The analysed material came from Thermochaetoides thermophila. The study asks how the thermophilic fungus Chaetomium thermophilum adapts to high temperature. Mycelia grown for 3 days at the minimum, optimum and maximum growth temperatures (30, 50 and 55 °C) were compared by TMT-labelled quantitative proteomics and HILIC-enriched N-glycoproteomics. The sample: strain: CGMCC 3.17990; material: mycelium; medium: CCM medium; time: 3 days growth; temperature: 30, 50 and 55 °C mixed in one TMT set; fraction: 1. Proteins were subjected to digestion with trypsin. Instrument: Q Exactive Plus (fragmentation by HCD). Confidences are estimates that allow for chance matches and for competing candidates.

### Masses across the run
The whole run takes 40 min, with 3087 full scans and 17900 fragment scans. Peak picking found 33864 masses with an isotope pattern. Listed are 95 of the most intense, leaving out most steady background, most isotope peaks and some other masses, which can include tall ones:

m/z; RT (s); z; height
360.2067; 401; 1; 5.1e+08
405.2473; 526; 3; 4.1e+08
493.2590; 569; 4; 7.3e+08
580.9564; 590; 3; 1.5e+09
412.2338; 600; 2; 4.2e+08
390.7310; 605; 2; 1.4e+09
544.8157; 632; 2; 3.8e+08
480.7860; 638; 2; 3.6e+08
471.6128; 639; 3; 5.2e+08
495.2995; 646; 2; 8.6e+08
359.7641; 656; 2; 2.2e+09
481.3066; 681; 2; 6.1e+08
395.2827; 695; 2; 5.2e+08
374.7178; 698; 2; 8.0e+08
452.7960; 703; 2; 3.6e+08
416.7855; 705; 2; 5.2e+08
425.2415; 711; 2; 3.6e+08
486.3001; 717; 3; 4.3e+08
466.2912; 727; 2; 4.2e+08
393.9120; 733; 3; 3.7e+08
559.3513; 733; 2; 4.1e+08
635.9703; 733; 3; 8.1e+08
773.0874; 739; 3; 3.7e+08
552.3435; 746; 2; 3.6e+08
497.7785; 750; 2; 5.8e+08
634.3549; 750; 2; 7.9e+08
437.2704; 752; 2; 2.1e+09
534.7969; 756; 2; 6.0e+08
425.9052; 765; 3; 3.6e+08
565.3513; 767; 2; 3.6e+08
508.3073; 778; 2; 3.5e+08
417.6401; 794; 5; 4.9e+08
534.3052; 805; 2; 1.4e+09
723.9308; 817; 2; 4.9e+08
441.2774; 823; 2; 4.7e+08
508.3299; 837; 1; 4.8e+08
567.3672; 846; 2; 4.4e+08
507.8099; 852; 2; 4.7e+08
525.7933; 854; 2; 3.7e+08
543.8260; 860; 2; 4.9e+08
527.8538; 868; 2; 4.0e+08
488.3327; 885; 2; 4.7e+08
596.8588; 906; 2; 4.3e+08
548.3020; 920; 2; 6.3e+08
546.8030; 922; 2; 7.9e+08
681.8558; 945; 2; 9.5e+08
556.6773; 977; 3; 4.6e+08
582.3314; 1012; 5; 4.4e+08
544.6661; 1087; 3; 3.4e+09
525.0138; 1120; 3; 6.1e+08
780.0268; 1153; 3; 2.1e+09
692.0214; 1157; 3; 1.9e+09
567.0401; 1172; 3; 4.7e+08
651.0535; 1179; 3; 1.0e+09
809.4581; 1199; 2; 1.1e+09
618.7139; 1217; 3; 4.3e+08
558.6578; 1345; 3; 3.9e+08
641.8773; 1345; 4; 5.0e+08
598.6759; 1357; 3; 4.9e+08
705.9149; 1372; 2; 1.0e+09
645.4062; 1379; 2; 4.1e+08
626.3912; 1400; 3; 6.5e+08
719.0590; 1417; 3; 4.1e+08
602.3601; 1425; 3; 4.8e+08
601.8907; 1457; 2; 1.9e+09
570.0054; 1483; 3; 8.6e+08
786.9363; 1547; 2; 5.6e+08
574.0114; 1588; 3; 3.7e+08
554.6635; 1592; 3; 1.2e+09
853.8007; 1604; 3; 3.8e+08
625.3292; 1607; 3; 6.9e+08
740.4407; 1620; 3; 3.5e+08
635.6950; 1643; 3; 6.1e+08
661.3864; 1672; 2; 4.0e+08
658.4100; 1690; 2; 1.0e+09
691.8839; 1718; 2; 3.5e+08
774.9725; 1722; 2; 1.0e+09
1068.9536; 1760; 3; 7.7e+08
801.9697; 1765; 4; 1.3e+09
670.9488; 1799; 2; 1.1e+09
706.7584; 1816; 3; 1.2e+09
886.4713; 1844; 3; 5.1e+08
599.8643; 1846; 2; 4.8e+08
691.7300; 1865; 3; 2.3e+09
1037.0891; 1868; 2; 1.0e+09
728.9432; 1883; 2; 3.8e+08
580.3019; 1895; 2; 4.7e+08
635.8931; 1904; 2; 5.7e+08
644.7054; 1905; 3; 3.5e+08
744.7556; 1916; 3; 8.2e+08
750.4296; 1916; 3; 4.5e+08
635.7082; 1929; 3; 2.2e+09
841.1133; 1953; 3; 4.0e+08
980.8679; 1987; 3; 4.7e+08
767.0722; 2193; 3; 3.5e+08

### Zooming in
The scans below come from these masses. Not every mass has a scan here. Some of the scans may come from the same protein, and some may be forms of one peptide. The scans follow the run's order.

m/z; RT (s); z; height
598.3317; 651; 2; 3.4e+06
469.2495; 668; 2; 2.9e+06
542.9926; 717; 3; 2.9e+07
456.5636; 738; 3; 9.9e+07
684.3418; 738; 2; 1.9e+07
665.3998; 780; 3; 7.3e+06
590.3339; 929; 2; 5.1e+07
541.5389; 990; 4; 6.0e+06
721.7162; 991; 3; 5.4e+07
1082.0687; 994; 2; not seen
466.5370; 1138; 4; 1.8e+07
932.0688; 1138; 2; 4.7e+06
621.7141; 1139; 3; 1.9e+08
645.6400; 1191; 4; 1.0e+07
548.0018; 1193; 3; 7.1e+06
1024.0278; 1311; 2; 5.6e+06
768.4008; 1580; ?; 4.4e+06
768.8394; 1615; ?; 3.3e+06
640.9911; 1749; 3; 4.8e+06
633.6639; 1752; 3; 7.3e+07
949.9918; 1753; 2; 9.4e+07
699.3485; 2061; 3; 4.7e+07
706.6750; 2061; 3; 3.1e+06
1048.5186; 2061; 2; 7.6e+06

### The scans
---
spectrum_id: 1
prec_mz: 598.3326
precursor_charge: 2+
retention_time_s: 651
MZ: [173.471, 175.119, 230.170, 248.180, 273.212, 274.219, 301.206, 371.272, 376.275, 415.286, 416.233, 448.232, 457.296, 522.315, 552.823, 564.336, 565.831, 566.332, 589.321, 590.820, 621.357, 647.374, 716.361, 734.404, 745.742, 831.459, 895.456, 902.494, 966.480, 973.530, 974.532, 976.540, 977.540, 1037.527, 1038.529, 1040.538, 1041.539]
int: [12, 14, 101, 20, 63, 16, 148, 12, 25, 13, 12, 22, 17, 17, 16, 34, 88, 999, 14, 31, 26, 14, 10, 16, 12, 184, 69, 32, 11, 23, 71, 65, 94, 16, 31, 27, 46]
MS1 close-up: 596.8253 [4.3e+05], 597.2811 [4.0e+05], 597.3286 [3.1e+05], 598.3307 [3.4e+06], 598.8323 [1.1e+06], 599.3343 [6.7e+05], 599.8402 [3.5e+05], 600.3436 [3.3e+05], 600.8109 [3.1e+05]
Suggested sequence: [TMT6plex]-APSM[Oxidation]GMK[TMT6plex] (strong, 95%)
Source protein: proline--tRNA ligase (CTHT_0036140, G0S7A3, Chaetomium thermophilum)
Explained peaks: 566.332 precursor-CH4SO^2, 831.459 y(6)-CH4SO, 301.206 b(1), 230.170 intact tag, 895.456 y(6), 273.212 a(1), 564.336 y(3), 376.275 y(1), 448.232 y(6)^2, 457.296 a(3), 734.404 y(5)-CH4SO, 647.374 y(4)-CH4SO, 589.321 precursor-H2O^2, 416.233 y(6)-CH4SO^2

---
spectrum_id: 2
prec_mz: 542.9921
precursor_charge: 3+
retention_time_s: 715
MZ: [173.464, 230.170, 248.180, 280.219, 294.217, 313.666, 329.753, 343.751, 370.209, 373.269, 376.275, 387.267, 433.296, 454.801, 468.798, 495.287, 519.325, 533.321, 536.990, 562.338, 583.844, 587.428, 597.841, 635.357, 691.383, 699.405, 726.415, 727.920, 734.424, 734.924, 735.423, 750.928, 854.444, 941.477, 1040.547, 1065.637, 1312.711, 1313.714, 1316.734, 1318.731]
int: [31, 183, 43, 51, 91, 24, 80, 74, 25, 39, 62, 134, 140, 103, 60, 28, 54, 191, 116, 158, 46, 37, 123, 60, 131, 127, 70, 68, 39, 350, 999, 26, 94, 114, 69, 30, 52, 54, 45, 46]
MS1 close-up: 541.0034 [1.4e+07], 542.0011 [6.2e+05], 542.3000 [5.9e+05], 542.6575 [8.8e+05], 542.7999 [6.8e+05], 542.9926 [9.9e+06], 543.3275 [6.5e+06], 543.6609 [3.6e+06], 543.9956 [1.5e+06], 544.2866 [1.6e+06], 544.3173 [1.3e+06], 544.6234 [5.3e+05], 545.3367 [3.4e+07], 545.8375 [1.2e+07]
Suggested sequence: [TMT6plex]-K[TMT6plex]VSYEEGK[TMT6plex] (very strong, 99%)
Source protein: Ras-like protein (CTHT_0039070, G0S3W0, Chaetomium thermophilum)
Explained peaks: 533.321 b(5)^2, 230.170 intact tag, 562.338 y(3), 433.296 y(2), 387.267 b(3)^2, 691.383 y(4), 597.841 b(6)^2, 536.990 precursor-H2O^3, 941.477 y(6), 854.444 y(5), 294.217 b(1)^2, 343.751 b(2)^2, 1040.547 y(7), 376.275 y(1), 468.798 b(4)^2, 587.428 b(1), 1065.637 b(5)

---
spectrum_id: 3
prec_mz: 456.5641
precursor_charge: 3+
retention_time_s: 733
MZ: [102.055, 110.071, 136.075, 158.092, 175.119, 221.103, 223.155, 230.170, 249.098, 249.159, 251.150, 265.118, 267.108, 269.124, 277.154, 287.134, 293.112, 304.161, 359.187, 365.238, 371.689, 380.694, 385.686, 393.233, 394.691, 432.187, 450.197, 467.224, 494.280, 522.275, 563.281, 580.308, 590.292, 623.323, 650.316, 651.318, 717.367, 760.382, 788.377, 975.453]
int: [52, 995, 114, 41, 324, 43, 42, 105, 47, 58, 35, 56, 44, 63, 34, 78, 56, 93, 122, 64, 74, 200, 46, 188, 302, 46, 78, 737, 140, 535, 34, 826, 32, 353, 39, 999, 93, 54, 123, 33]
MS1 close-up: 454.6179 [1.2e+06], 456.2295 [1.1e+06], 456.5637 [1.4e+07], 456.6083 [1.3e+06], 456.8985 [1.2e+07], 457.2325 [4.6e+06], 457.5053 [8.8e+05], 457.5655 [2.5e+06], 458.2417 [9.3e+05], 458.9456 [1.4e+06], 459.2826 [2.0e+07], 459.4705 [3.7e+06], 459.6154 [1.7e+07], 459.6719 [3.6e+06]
Suggested sequence: [TMT6plex]-YEEHLYER (very strong, 99%)
Source protein: Glutathione S-transferase class-mu 26 kDa isozyme (P08515, Schistosoma japonicum)
Explained peaks: 651.318 b(3), 110.071 Imm-H, 580.308 y(4), 467.224 y(3), 522.275 b(2), 623.323 a(3), 175.119 y(1), 394.691 b(4)^2, 393.233 b(1), 494.280 a(2), 788.377 b(4), 359.187 y(5)^2, 136.075 Imm-Y, 230.170 intact tag, 717.367 y(5), 304.161 y(2), 287.134 y(2)-NH3, 450.197 y(3)-NH3, 365.238 a(1), 249.159 internal-LY-CO, 265.118 internal-YE-CO, 293.112 internal-YE, 760.382 a(4), 102.055 Imm-E, 249.098 internal-EH-H2O, 385.686 b(4)-H2O^2, 267.108 internal-EH, 223.155 internal-HL-CO, 158.092 y(1)-NH3, 251.150 internal-HL, 277.154 internal-LY, 563.281 y(4)-NH3, 975.453 y(7)

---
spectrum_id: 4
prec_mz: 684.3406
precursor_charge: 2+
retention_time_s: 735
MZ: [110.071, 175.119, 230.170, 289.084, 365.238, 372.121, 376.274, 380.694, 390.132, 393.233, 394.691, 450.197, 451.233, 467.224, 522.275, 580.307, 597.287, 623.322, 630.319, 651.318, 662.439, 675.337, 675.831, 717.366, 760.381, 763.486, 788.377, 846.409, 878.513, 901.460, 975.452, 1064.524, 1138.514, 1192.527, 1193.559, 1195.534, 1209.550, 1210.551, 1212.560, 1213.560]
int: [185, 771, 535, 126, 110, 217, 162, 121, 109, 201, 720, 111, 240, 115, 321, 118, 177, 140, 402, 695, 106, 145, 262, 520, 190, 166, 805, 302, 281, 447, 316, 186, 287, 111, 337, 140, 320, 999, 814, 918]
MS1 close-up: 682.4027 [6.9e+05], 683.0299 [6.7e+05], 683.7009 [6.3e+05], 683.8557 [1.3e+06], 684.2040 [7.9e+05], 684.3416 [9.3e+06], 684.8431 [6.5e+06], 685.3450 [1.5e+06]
Same neutral mass as scan 3, at another charge and at about the same time. Recurring here: scan 3's b(3), b(4), b(4)^2, y(1), y(3), y(4), y(5) and y(7).
Suggested sequence: [TMT6plex]-YEEHLYER (very strong, 99%)
Source protein: Glutathione S-transferase class-mu 26 kDa isozyme (P08515, Schistosoma japonicum)
Explained peaks: 788.377 b(4), 175.119 y(1), 394.691 b(4)^2, 651.318 b(3), 230.170 intact tag, 717.366 y(5), 901.460 b(5), 1193.559 b(7), 522.275 b(2), 975.452 y(7), 846.409 y(6), 675.831 precursor-NH3^2, 451.233 b(5)^2, 393.233 b(1), 760.381 a(4), 1064.524 b(6), 110.071 Imm-H, 597.287 b(7)^2, 675.337 precursor-H2O^2, 623.322 a(3), 580.307 y(4), 467.224 y(3), 450.197 y(3)-NH3, 365.238 a(1)

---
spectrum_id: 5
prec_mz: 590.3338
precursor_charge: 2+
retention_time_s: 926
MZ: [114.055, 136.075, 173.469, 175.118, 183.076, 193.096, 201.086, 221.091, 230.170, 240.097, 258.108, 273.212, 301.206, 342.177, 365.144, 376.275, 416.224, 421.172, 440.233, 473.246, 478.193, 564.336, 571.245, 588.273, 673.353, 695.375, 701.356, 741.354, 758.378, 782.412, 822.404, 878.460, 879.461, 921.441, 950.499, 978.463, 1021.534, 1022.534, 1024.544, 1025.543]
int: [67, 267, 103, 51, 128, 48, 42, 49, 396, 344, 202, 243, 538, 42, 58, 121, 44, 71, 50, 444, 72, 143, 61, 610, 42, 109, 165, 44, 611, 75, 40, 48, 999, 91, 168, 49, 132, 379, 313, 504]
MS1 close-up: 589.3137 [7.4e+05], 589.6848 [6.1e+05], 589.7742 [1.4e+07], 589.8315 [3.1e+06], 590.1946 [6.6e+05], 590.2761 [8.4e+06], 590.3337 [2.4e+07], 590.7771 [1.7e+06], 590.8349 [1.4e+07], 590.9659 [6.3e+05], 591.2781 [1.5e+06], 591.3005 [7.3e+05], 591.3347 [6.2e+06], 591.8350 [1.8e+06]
Compared with scan 1, this peptide measures about 16.00 Da lighter. Recurring here: scan 1's b(1), y(1) and y(3). Shifted by that mass, divided by the ion's charge: scan 1's y(6) to 879.461, y(6)^2 to 440.233.
Suggested sequence: [TMT6plex]-APSMGMK[TMT6plex] (very strong, 99%)
Source protein: proline--tRNA ligase (CTHT_0036140, G0S7A3, Chaetomium thermophilum)
Explained peaks: 879.461 y(6), 301.206 b(1), 230.170 intact tag, 273.212 a(1), 564.336 y(3), 376.275 y(1), 695.375 y(4), 782.412 y(5), 440.233 y(6)^2, 673.353 b(5)

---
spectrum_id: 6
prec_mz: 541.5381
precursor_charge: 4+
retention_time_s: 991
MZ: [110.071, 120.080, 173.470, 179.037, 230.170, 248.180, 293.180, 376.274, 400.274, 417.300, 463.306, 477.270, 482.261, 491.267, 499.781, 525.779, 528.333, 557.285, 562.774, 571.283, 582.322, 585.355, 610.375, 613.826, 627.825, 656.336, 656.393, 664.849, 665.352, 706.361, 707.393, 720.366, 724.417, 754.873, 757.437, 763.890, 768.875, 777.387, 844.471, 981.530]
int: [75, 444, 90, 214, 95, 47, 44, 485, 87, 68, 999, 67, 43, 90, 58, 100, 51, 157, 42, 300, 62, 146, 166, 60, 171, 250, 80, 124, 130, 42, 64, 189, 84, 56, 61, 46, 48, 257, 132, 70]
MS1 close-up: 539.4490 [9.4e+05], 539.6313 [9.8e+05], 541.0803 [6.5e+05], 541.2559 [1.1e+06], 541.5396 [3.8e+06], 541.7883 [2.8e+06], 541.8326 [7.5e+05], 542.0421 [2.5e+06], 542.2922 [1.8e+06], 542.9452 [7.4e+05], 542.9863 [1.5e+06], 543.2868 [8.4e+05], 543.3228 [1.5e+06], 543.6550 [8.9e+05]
Suggested sequence: [TMT6plex]-GIQGATSHC[Carbamidomethyl]LGQNFSK[TMT6plex] (very strong, 99%)
Source protein: proline--tRNA ligase (CTHT_0036140, G0S7A3, Chaetomium thermophilum)
Explained peaks: 463.306 y(2), 376.274 y(1), 120.080 Imm-F, 571.283 b(9)^2, 777.387 b(13)^2, 656.336 b(11)^2, 720.366 b(12)^2, 627.825 b(10)^2, 610.375 y(3), 585.355 b(4), 844.471 b(7), 230.170 intact tag, 491.267 b(8)^2, 400.274 b(2), 724.417 y(4), 656.393 b(5), 110.071 Imm-H, 981.530 b(8), 707.393 y(4)-NH3, 757.437 b(6), 528.333 b(3), 768.875 b(13)-NH3^2, 482.261 b(8)-H2O^2, 562.774 b(9)-NH3^2

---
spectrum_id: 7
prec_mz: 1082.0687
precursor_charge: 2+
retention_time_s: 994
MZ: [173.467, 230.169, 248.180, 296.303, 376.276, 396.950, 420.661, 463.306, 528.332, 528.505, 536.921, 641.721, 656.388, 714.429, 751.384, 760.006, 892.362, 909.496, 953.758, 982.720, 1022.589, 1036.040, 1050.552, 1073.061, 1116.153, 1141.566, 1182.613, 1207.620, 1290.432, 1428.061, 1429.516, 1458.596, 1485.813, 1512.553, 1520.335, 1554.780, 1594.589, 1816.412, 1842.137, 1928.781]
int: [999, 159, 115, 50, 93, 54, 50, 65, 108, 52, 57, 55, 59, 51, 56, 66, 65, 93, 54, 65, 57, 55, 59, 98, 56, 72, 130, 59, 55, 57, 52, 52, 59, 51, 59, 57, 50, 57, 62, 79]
Same neutral mass as scan 6, at another charge and at about the same time. Shared peaks include that scan's b(3), b(5), y(1) and y(2).
Suggested sequence: [TMT6plex]-GIQGATSHC[Carbamidomethyl]LGQNFSK[TMT6plex] (strong, 90%)
Source protein: proline--tRNA ligase (CTHT_0036140, G0S7A3, Chaetomium thermophilum)
Explained peaks: 230.169 intact tag, 1182.613 y(8), 528.332 b(3), 1073.061 precursor-H2O^2, 376.276 y(1), 909.496 y(6), 1141.566 b(9), 463.306 y(2), 656.388 b(5), 1022.589 y(7)

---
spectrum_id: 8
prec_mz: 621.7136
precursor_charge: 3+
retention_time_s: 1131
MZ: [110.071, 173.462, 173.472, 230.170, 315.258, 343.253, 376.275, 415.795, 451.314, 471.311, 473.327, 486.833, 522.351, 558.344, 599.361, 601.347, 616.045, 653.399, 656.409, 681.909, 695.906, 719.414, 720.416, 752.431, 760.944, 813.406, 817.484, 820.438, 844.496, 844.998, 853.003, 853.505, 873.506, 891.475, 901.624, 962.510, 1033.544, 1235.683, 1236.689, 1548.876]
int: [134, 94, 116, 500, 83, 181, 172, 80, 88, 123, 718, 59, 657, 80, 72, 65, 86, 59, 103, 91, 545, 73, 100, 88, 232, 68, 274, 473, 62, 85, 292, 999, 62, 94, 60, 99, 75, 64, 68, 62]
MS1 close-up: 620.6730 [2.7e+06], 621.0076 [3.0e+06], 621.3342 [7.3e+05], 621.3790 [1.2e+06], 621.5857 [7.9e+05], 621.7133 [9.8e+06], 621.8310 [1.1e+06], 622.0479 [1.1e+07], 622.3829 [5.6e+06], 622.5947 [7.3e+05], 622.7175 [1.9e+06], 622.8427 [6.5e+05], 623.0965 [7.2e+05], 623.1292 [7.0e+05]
Suggested sequence: [TMT6plex]-LQSFDAAAK[TMT6plex]PK[TMT6plex] (very strong, 99%)
Source protein: Uncharacterized protein (CTHT_0069760, G0SHE7, Chaetomium thermophilum)
Explained peaks: 473.327 y(2), 522.351 y(6)^2, 695.906 b(9)^2, 230.170 intact tag, 820.438 b(5), 760.944 y(10)^2, 343.253 b(1), 376.275 y(1), 471.311 b(2), 962.510 b(7), 891.475 b(6), 752.431 y(10)-NH3^2, 451.314 y(4)^2, 315.258 a(1), 415.795 y(3)^2, 558.344 b(3), 1033.544 b(8), 901.624 y(4), 653.399 y(8)^2, 486.833 y(5)^2

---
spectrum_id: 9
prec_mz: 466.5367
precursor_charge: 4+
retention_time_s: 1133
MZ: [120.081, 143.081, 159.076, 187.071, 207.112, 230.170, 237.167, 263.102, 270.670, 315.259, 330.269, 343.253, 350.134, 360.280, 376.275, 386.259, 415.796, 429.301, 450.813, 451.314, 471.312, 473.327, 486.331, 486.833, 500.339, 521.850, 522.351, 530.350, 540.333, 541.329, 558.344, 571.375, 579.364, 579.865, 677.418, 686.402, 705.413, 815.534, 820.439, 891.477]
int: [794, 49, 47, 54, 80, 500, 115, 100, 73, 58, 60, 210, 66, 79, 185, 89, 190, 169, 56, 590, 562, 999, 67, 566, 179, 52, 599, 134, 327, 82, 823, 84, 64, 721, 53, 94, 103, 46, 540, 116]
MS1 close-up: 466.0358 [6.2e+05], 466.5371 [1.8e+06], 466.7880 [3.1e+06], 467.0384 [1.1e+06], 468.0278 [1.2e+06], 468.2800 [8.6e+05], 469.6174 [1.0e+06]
Same neutral mass as scan 8, at another charge and at about the same time. Shared peaks include that scan's b(5), b(6), y(1), y(2), y(3)^2, y(4)^2, y(5)^2 and y(6)^2.
Suggested sequence: [TMT6plex]-LQSFDAAAK[TMT6plex]PK[TMT6plex] (very strong, 99%)
Source protein: Uncharacterized protein (CTHT_0069760, G0SHE7, Chaetomium thermophilum)
Explained peaks: 473.327 y(2), 558.344 b(3), 120.081 Imm-F, 579.865 y(7)^2, 522.351 y(6)^2, 451.314 y(4)^2, 486.833 y(5)^2, 471.312 b(2), 820.439 b(5), 230.170 intact tag, 540.333 b(3)-H2O, 343.253 b(1), 415.796 y(3)^2, 376.275 y(1), 500.339 internal-AAK[TMT6plex], 429.301 internal-AK[TMT6plex], 530.350 a(3), 891.477 b(6), 237.167 y(2)^2, 705.413 b(4), 263.102 internal-FD, 571.375 internal-AAAK[TMT6plex], 350.134 internal-SFD, 315.259 a(1), 187.071 internal-DA, 677.418 a(4), 143.081 internal-AA, 159.076 internal-DA-CO

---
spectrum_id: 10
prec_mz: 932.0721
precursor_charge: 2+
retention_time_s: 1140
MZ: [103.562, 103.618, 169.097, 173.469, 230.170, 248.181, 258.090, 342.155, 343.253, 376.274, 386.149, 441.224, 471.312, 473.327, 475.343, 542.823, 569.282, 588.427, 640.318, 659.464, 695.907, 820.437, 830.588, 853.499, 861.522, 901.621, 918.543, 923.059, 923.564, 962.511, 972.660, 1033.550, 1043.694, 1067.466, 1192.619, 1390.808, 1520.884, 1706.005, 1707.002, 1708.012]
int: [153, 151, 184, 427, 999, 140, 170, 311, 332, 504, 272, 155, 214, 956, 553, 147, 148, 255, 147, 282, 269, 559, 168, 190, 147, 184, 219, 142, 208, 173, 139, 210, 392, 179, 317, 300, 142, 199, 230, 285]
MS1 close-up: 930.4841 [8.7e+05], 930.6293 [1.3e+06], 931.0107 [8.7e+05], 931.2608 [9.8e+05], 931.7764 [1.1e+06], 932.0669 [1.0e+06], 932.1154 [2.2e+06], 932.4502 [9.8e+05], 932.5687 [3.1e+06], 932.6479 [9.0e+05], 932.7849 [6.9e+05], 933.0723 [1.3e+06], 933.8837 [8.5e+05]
The same neutral mass as scan 8, at another charge and at about the same time. Shared peaks include that scan's b(2), b(5), b(7), b(8), b(9)^2, y(1), y(2) and y(4).
Suggested sequence: [TMT6plex]-LQSFDAAAK[TMT6plex]PK[TMT6plex] (strong, 90%)
Source protein: Uncharacterized protein (CTHT_0069760, G0SHE7, Chaetomium thermophilum)
Explained peaks: 230.170 intact tag, 473.327 y(2), 820.437 b(5), 376.274 y(1), 1043.694 y(6), 343.253 b(1), 1390.808 b(9), 695.907 b(9)^2, 471.312 b(2), 1033.550 b(8), 923.564 precursor-H2O^2 M+1, 901.621 y(4), 962.511 b(7), 830.588 y(3), 923.059 precursor-H2O^2, 1520.884 y(10), 972.660 y(5)

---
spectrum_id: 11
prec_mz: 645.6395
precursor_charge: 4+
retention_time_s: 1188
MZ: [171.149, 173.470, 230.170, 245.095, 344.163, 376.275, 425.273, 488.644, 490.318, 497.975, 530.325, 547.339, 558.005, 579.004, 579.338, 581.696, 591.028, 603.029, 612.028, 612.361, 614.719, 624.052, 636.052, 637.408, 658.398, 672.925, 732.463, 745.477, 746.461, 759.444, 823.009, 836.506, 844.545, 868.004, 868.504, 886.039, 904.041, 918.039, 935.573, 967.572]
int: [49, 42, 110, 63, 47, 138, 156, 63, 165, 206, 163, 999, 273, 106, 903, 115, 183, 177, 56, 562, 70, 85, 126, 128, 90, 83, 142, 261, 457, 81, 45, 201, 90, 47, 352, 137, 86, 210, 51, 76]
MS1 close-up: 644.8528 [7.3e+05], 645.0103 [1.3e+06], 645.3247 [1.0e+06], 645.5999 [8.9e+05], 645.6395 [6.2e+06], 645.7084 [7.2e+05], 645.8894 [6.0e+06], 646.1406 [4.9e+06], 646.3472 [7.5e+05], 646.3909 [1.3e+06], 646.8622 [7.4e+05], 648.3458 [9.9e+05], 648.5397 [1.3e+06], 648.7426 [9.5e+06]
Suggested sequence: [TMT6plex]-VK[TMT6plex]DK[TMT6plex]DAFPM[Oxidation]VVVGNK[TMT6plex] (very strong, 99%)
Source protein: Ras-like protein (CTHT_0039070, G0S3W0, Chaetomium thermophilum)
Explained peaks: 547.339 y(3), 579.338 b(9)^3, 612.361 b(10)^3, 746.461 b(7)^2, 868.504 b(9)^2, 745.477 y(5), 918.039 b(10)^2, 497.975 b(7)^3, 490.318 y(2), 530.325 b(8)^3, 425.273 b(5)^3, 376.275 y(1), 637.408 b(5)^2, 230.170 intact tag, 844.545 y(6), 672.925 b(6)^2, 967.572 b(11)^2, 245.095 internal-PM[Oxidation], 344.163 internal-PM[Oxidation]V

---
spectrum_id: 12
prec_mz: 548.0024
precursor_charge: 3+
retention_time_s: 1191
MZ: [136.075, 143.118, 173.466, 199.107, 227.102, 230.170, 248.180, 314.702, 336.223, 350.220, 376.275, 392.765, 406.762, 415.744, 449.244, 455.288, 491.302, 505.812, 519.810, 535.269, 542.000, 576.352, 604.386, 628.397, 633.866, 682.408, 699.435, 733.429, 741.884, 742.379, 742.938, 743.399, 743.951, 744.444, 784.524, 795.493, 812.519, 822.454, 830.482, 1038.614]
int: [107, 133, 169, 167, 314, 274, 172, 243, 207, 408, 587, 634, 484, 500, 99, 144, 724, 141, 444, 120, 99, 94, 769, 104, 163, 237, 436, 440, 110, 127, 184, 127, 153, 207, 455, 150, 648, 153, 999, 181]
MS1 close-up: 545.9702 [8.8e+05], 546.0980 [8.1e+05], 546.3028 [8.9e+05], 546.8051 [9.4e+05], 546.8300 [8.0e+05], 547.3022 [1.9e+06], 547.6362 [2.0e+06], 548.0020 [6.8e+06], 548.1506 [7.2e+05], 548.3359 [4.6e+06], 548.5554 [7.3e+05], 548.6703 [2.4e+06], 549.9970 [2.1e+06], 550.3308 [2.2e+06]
Suggested sequence: [TMT6plex]-RIEAIPQ[Deamidated]IDK[TMT6plex] (very strong, 99%)
Source protein: Glutathione S-transferase class-mu 26 kDa isozyme (P08515, Schistosoma japonicum)
Explained peaks: 830.482 y(5), 604.386 y(3), 491.302 y(2), 812.519 b(5), 376.275 y(1), 415.744 y(5)^2, 406.762 b(5)^2, 784.524 a(5), 519.810 b(7)^2, 733.429 y(4), 699.435 b(4), 350.220 b(4)^2, 227.102 internal-PQ[Deamidated], 230.170 intact tag, 314.702 b(3)^2, 682.408 b(4)-NH3, 1038.614 b(7), 199.107 internal-PQ[Deamidated]-CO, 633.866 b(9)^2, 795.493 b(5)-NH3, 455.288 b(6)^2, 628.397 b(3), 542.000 precursor-H2O^3, 576.352 b(8)^2

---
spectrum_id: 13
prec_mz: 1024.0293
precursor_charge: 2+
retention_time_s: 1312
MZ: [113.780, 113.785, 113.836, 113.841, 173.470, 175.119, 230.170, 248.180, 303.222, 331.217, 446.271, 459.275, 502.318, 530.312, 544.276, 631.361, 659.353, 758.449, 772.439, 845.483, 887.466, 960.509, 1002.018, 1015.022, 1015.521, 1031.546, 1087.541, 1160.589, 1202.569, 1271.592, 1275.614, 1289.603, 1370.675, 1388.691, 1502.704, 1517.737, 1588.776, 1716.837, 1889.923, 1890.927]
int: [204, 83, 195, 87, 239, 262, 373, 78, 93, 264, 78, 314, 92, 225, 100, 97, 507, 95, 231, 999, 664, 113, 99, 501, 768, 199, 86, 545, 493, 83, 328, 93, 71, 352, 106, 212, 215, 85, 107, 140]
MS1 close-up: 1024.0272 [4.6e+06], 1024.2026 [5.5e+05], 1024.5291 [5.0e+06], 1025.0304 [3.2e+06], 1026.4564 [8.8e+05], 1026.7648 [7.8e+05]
Suggested sequence: [TMT6plex]-TQAEIDEAN[Deamidated]SVNVASLR (very strong, 99%)
Source protein: Cytochrome b-c1 complex subunit Rieske, mitochondrial (CTHT_0036520, G0S7E0, Chaetomium thermophilum)
Explained peaks: 845.483 y(8), 1015.521 precursor-NH3^2, 887.466 b(6), 1160.589 y(11), 659.353 b(4), 1015.022 precursor-H2O^2, 1202.569 b(9), 230.170 intact tag, 1275.614 y(12), 459.275 b(2), 331.217 b(1), 175.119 y(1), 772.439 b(5), 530.312 b(3), 1588.776 y(15), 1517.737 y(14), 1031.546 y(10), 960.509 y(9), 1502.704 b(12), 631.361 a(4), 758.449 y(7), 303.222 a(1), 1289.603 b(10), 502.318 a(3), 1087.541 b(8), 1716.837 y(16), 1271.592 b(10)-H2O, 446.271 y(4)

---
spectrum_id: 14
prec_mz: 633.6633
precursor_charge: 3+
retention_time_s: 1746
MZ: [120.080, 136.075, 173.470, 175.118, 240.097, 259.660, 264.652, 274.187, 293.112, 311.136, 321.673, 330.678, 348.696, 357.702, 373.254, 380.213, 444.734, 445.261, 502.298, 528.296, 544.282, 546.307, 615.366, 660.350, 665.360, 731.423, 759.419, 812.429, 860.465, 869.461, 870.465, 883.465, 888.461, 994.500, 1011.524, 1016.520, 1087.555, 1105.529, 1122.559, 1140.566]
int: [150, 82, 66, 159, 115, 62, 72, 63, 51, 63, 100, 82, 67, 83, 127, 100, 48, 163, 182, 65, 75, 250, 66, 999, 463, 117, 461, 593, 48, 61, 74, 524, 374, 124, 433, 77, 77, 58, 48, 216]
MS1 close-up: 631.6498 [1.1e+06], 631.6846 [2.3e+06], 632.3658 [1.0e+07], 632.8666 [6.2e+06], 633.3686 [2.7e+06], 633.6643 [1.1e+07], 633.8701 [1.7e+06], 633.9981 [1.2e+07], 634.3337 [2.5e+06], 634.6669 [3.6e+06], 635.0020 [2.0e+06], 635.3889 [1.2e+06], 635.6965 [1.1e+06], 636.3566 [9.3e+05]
Suggested sequence: [TMT6plex]-TNTNVEQAFYEVVR (very strong, 99%)
Source protein: Ras-like protein (CTHT_0039070, G0S3W0, Chaetomium thermophilum)
Explained peaks: 660.350 b(4), 812.429 y(6), 883.465 y(7), 665.360 y(5), 759.419 b(5), 1011.524 y(8), 888.461 b(6), 546.307 b(3), 1140.566 y(9), 502.298 y(4), 445.261 b(2), 175.118 y(1), 120.080 Imm-F, 373.254 y(3), 994.500 y(8)-NH3, 731.423 a(5), 136.075 Imm-Y, 1016.520 b(7), 1087.555 b(8), 528.296 b(3)-H2O, 311.136 internal-FY, 274.187 y(2), 293.112 internal-YE, 860.465 a(6), 1122.559 y(9)-H2O

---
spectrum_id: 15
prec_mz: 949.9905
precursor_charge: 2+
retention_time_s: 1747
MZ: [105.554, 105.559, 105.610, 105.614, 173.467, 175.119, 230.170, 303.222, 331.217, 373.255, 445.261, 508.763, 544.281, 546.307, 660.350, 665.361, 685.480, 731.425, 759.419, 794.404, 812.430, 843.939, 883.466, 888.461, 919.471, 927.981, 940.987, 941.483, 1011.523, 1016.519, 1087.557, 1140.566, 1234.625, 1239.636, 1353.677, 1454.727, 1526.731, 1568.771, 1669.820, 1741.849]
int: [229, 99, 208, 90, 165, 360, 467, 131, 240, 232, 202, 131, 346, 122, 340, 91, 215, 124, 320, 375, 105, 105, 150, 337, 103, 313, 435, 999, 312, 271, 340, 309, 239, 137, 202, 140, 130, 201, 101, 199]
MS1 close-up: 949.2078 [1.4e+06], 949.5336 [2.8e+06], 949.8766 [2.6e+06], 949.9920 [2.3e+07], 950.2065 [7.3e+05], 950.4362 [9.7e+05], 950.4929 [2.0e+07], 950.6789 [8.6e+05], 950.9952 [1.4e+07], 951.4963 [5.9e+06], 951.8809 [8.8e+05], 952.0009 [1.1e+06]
The same neutral mass as scan 14, at another charge and at about the same time. Shared peaks include that scan's b(8), y(1), y(3), y(5), y(6), y(7), y(8) and y(9).
Suggested sequence: [TMT6plex]-TNTNVEQAFYEVVR (very strong, 99%)
Source protein: Ras-like protein (CTHT_0039070, G0S3W0, Chaetomium thermophilum)
Explained peaks: 941.483 precursor-NH3^2, 230.170 intact tag, 940.987 precursor-H2O^2, 175.119 y(1), 1087.557 b(8), 660.350 b(4), 888.461 b(6), 759.419 b(5), 1011.523 y(8), 1140.566 y(9), 1016.519 b(7), 331.217 b(1), 1234.625 b(9), 373.255 y(3), 445.261 b(2), 1353.677 y(11), 1568.771 y(13), 883.466 y(7), 1454.727 y(12), 1239.636 y(10), 303.222 a(1), 1526.731 b(11), 731.425 a(5), 546.307 b(3), 812.430 y(6), 665.361 y(5)

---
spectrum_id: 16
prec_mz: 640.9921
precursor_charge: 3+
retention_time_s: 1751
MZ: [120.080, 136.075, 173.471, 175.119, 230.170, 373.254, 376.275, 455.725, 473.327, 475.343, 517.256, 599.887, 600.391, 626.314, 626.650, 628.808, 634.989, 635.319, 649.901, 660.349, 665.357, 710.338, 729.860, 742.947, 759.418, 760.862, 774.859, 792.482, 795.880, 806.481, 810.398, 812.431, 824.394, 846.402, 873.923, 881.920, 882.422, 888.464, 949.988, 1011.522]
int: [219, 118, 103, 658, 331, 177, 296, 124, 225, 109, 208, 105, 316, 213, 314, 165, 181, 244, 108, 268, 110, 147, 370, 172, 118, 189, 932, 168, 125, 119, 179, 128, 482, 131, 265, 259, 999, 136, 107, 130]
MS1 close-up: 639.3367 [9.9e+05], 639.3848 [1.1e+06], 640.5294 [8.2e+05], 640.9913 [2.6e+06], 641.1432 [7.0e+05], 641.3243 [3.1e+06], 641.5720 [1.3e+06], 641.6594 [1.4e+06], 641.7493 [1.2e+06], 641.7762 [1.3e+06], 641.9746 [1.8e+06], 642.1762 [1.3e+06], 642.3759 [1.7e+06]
Compared with scan 14, this peptide measures about 21.99 Da heavier. The peaks in common include scan 14's b(4), b(5), y(1), y(3), y(5), y(6) and y(8).
Suggested sequence: [TMT6plex]-TNTNVEQAFYEVVR with a sodium ion in place of a proton (+21.982 Da); the site is not settled (strong, 90%)
Source protein: Ras-like protein (CTHT_0039070, G0S3W0, Chaetomium thermophilum)
Explained peaks: 175.119 y(1), 230.170 intact tag, 660.349 b(4), 635.319 precursor-NH3^3, 120.080 Imm-F, 634.989 precursor-H2O^3, 373.254 y(3), 1011.522 y(8), 812.431 y(6), 795.880 y(13)^2, 136.075 Imm-Y, 759.418 b(5), 665.357 y(5)

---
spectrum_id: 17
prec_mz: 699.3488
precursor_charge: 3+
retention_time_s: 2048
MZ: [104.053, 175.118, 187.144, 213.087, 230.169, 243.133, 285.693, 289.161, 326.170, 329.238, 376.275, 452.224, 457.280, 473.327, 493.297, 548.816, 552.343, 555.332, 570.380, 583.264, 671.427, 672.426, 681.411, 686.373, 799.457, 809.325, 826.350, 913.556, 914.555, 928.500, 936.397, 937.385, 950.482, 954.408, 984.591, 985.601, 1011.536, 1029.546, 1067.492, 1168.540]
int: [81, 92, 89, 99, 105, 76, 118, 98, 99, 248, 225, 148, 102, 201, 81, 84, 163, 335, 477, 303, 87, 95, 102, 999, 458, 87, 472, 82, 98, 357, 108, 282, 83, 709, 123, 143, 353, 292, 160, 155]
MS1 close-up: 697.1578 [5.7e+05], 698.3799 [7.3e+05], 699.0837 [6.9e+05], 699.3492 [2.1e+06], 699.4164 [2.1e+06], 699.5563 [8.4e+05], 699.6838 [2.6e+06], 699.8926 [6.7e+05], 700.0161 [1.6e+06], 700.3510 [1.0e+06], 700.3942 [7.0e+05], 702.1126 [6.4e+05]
Suggested sequence: [TMT6plex]-VPEMLETIQQDMYNR (very strong, 99%)
Source protein: proline--tRNA ligase (CTHT_0036140, G0S7A3, Chaetomium thermophilum)
Explained peaks: 686.373 b(4), 954.408 y(7), 826.350 y(6), 799.457 b(5), 928.500 b(6), 1011.536 b(7)-H2O, 555.332 b(3), 583.264 y(4), 1029.546 b(7), 937.385 y(7)-NH3, 329.238 b(1), 1067.492 y(8), 1168.540 y(9), 452.224 y(3), 936.397 y(7)-H2O, 230.169 intact tag, 289.161 y(2), 175.118 y(1), 809.325 y(6)-NH3, 104.053 Imm-M, 243.133 internal-LE

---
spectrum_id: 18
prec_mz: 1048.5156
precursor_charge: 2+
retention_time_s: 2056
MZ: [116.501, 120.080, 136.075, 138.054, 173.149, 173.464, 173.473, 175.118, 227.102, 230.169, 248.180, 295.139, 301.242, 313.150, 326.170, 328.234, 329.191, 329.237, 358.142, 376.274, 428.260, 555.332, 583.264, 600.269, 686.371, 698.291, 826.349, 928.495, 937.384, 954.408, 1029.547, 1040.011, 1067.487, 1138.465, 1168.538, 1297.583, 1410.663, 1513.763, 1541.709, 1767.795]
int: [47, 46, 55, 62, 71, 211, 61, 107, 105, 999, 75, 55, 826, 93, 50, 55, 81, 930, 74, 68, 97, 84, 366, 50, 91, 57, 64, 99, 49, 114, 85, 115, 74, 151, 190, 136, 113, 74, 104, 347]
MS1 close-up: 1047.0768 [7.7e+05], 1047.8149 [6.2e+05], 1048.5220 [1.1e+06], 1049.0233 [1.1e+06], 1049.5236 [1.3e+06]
The same neutral mass as scan 17, at another charge and at about the same time. Shared peaks include that scan's b(6), b(7), y(1), y(4), y(6), y(7), y(8) and y(9).
Suggested sequence: [TMT6plex]-VPEMLETIQQDMYNR (very strong, 99%)
Source protein: proline--tRNA ligase (CTHT_0036140, G0S7A3, Chaetomium thermophilum)
Explained peaks: 230.169 intact tag, 329.237 b(1), 301.242 a(1), 583.264 y(4), 1767.795 y(14), 1168.538 y(9), 1297.583 y(10), 1040.011 precursor-NH3^2, 954.408 y(7), 1410.663 y(11), 175.118 y(1), 227.102 internal-PE, 1541.709 y(12), 928.495 b(6), 686.371 b(4), 1029.547 b(7), 555.332 b(3), 1513.763 b(11), 1067.487 y(8), 358.142 internal-PEM, 826.349 y(6), 698.291 y(5), 136.075 Imm-Y, 600.269 internal-PEMLE, 937.384 y(7)-NH3

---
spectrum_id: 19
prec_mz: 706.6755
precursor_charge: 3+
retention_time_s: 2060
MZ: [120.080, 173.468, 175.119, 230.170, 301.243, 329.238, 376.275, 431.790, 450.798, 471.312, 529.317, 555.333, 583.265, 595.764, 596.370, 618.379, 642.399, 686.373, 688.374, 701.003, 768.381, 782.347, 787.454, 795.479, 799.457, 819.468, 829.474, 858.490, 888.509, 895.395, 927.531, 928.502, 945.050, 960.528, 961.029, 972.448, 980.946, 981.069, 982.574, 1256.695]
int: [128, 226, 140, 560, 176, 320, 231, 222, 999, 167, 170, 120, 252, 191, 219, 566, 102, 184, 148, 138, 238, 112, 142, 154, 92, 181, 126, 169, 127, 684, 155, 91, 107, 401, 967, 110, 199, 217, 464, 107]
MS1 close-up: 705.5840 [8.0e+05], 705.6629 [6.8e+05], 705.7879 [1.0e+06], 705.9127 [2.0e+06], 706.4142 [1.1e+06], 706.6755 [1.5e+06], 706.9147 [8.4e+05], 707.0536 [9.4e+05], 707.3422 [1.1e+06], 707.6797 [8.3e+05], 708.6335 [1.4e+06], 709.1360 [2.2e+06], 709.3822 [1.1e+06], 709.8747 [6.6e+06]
Relative to scan 17, the neutral mass is about 21.98 Da heavier. Recurring here: scan 17's b(1), b(3), b(4), b(5), b(6), y(1) and y(4).
Suggested sequence: [TMT6plex]-VPEMLETIQQDMYNR and a sodium ion in place of a proton (+21.982 Da), position not fixed by the fragments (strong, 90%)
Source protein: proline--tRNA ligase (CTHT_0036140, G0S7A3, Chaetomium thermophilum)
Explained peaks: 895.395 y(14)^2, 230.170 intact tag, 329.238 b(1), 583.265 y(4), 595.764 y(9)^2, 686.373 b(4), 301.243 a(1), 175.119 y(1), 701.003 precursor-NH3^3, 555.333 b(3), 782.347 y(12)^2, 799.457 b(5), 928.502 b(6)

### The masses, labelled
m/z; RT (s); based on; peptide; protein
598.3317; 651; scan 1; [TMT6plex]-APSM[Oxidation]GMK[TMT6plex]; proline--tRNA ligase (G0S7A3)
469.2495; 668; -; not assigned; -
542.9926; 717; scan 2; [TMT6plex]-K[TMT6plex]VSYEEGK[TMT6plex]; Ras-like protein (G0S3W0)
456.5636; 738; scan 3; [TMT6plex]-YEEHLYER; Glutathione S-transferase class-mu 26 kDa isozyme (P08515)
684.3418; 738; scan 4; [TMT6plex]-YEEHLYER; Glutathione S-transferase class-mu 26 kDa isozyme (P08515)
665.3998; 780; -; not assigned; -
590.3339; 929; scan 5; [TMT6plex]-APSMGMK[TMT6plex]; proline--tRNA ligase (G0S7A3)
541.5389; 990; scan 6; [TMT6plex]-GIQGATSHC[Carbamidomethyl]LGQNFSK[TMT6plex]; proline--tRNA ligase (G0S7A3)
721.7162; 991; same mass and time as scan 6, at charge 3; [TMT6plex]-GIQGATSHC[Carbamidomethyl]LGQNFSK[TMT6plex]; proline--tRNA ligase (G0S7A3)
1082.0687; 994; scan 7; [TMT6plex]-GIQGATSHC[Carbamidomethyl]LGQNFSK[TMT6plex]; proline--tRNA ligase (G0S7A3)
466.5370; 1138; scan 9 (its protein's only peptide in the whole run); [TMT6plex]-LQSFDAAAK[TMT6plex]PK[TMT6plex]; Uncharacterized protein (G0SHE7) (rests on one peptide)
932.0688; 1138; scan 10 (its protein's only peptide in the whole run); [TMT6plex]-LQSFDAAAK[TMT6plex]PK[TMT6plex]; Uncharacterized protein (G0SHE7) (rests on one peptide)
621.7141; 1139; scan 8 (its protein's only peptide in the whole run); [TMT6plex]-LQSFDAAAK[TMT6plex]PK[TMT6plex]; Uncharacterized protein (G0SHE7) (rests on one peptide)
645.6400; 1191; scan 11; [TMT6plex]-VK[TMT6plex]DK[TMT6plex]DAFPM[Oxidation]VVVGNK[TMT6plex]; Ras-like protein (G0S3W0)
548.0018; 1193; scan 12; [TMT6plex]-RIEAIPQ[Deamidated]IDK[TMT6plex]; Glutathione S-transferase class-mu 26 kDa isozyme (P08515)
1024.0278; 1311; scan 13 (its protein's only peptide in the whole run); [TMT6plex]-TQAEIDEAN[Deamidated]SVNVASLR; Cytochrome b-c1 complex subunit Rieske, mitochondrial (G0S7E0) (rests on one peptide)
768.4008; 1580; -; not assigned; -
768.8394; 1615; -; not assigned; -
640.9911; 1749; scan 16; [TMT6plex]-TNTNVEQAFYEVVR + a sodium ion in place of a proton (+21.982 Da) (site open); Ras-like protein (G0S3W0)
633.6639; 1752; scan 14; [TMT6plex]-TNTNVEQAFYEVVR; Ras-like protein (G0S3W0)
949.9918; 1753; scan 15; [TMT6plex]-TNTNVEQAFYEVVR; Ras-like protein (G0S3W0)
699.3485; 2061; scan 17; [TMT6plex]-VPEMLETIQQDMYNR; proline--tRNA ligase (G0S7A3)
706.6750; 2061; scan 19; [TMT6plex]-VPEMLETIQQDMYNR with a sodium ion in place of a proton (+21.982 Da) (unlocalised); proline--tRNA ligase (G0S7A3)
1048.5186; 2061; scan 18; [TMT6plex]-VPEMLETIQQDMYNR; proline--tRNA ligase (G0S7A3)

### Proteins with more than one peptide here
- Scans 1, 5, 6, 7, 17, 18 and 19: 3 peptides of proline--tRNA ligase (CTHT_0036140, G0S7A3, Chaetomium thermophilum). These scans cover residues 260-275, 426-440 and 502-508 of its 546 residues.
- Scans 2, 11, 14, 15 and 16: 3 peptides of Ras-like protein (CTHT_0039070, G0S3W0, Chaetomium thermophilum). These scans cover residues 108-122, 130-137 and 154-167 of its 214 residues.
- Scans 3, 4 and 12: 2 peptides of Glutathione S-transferase class-mu 26 kDa isozyme (P08515, Schistosoma japonicum). These scans cover residues 28-35 and 182-191 of its 218 residues.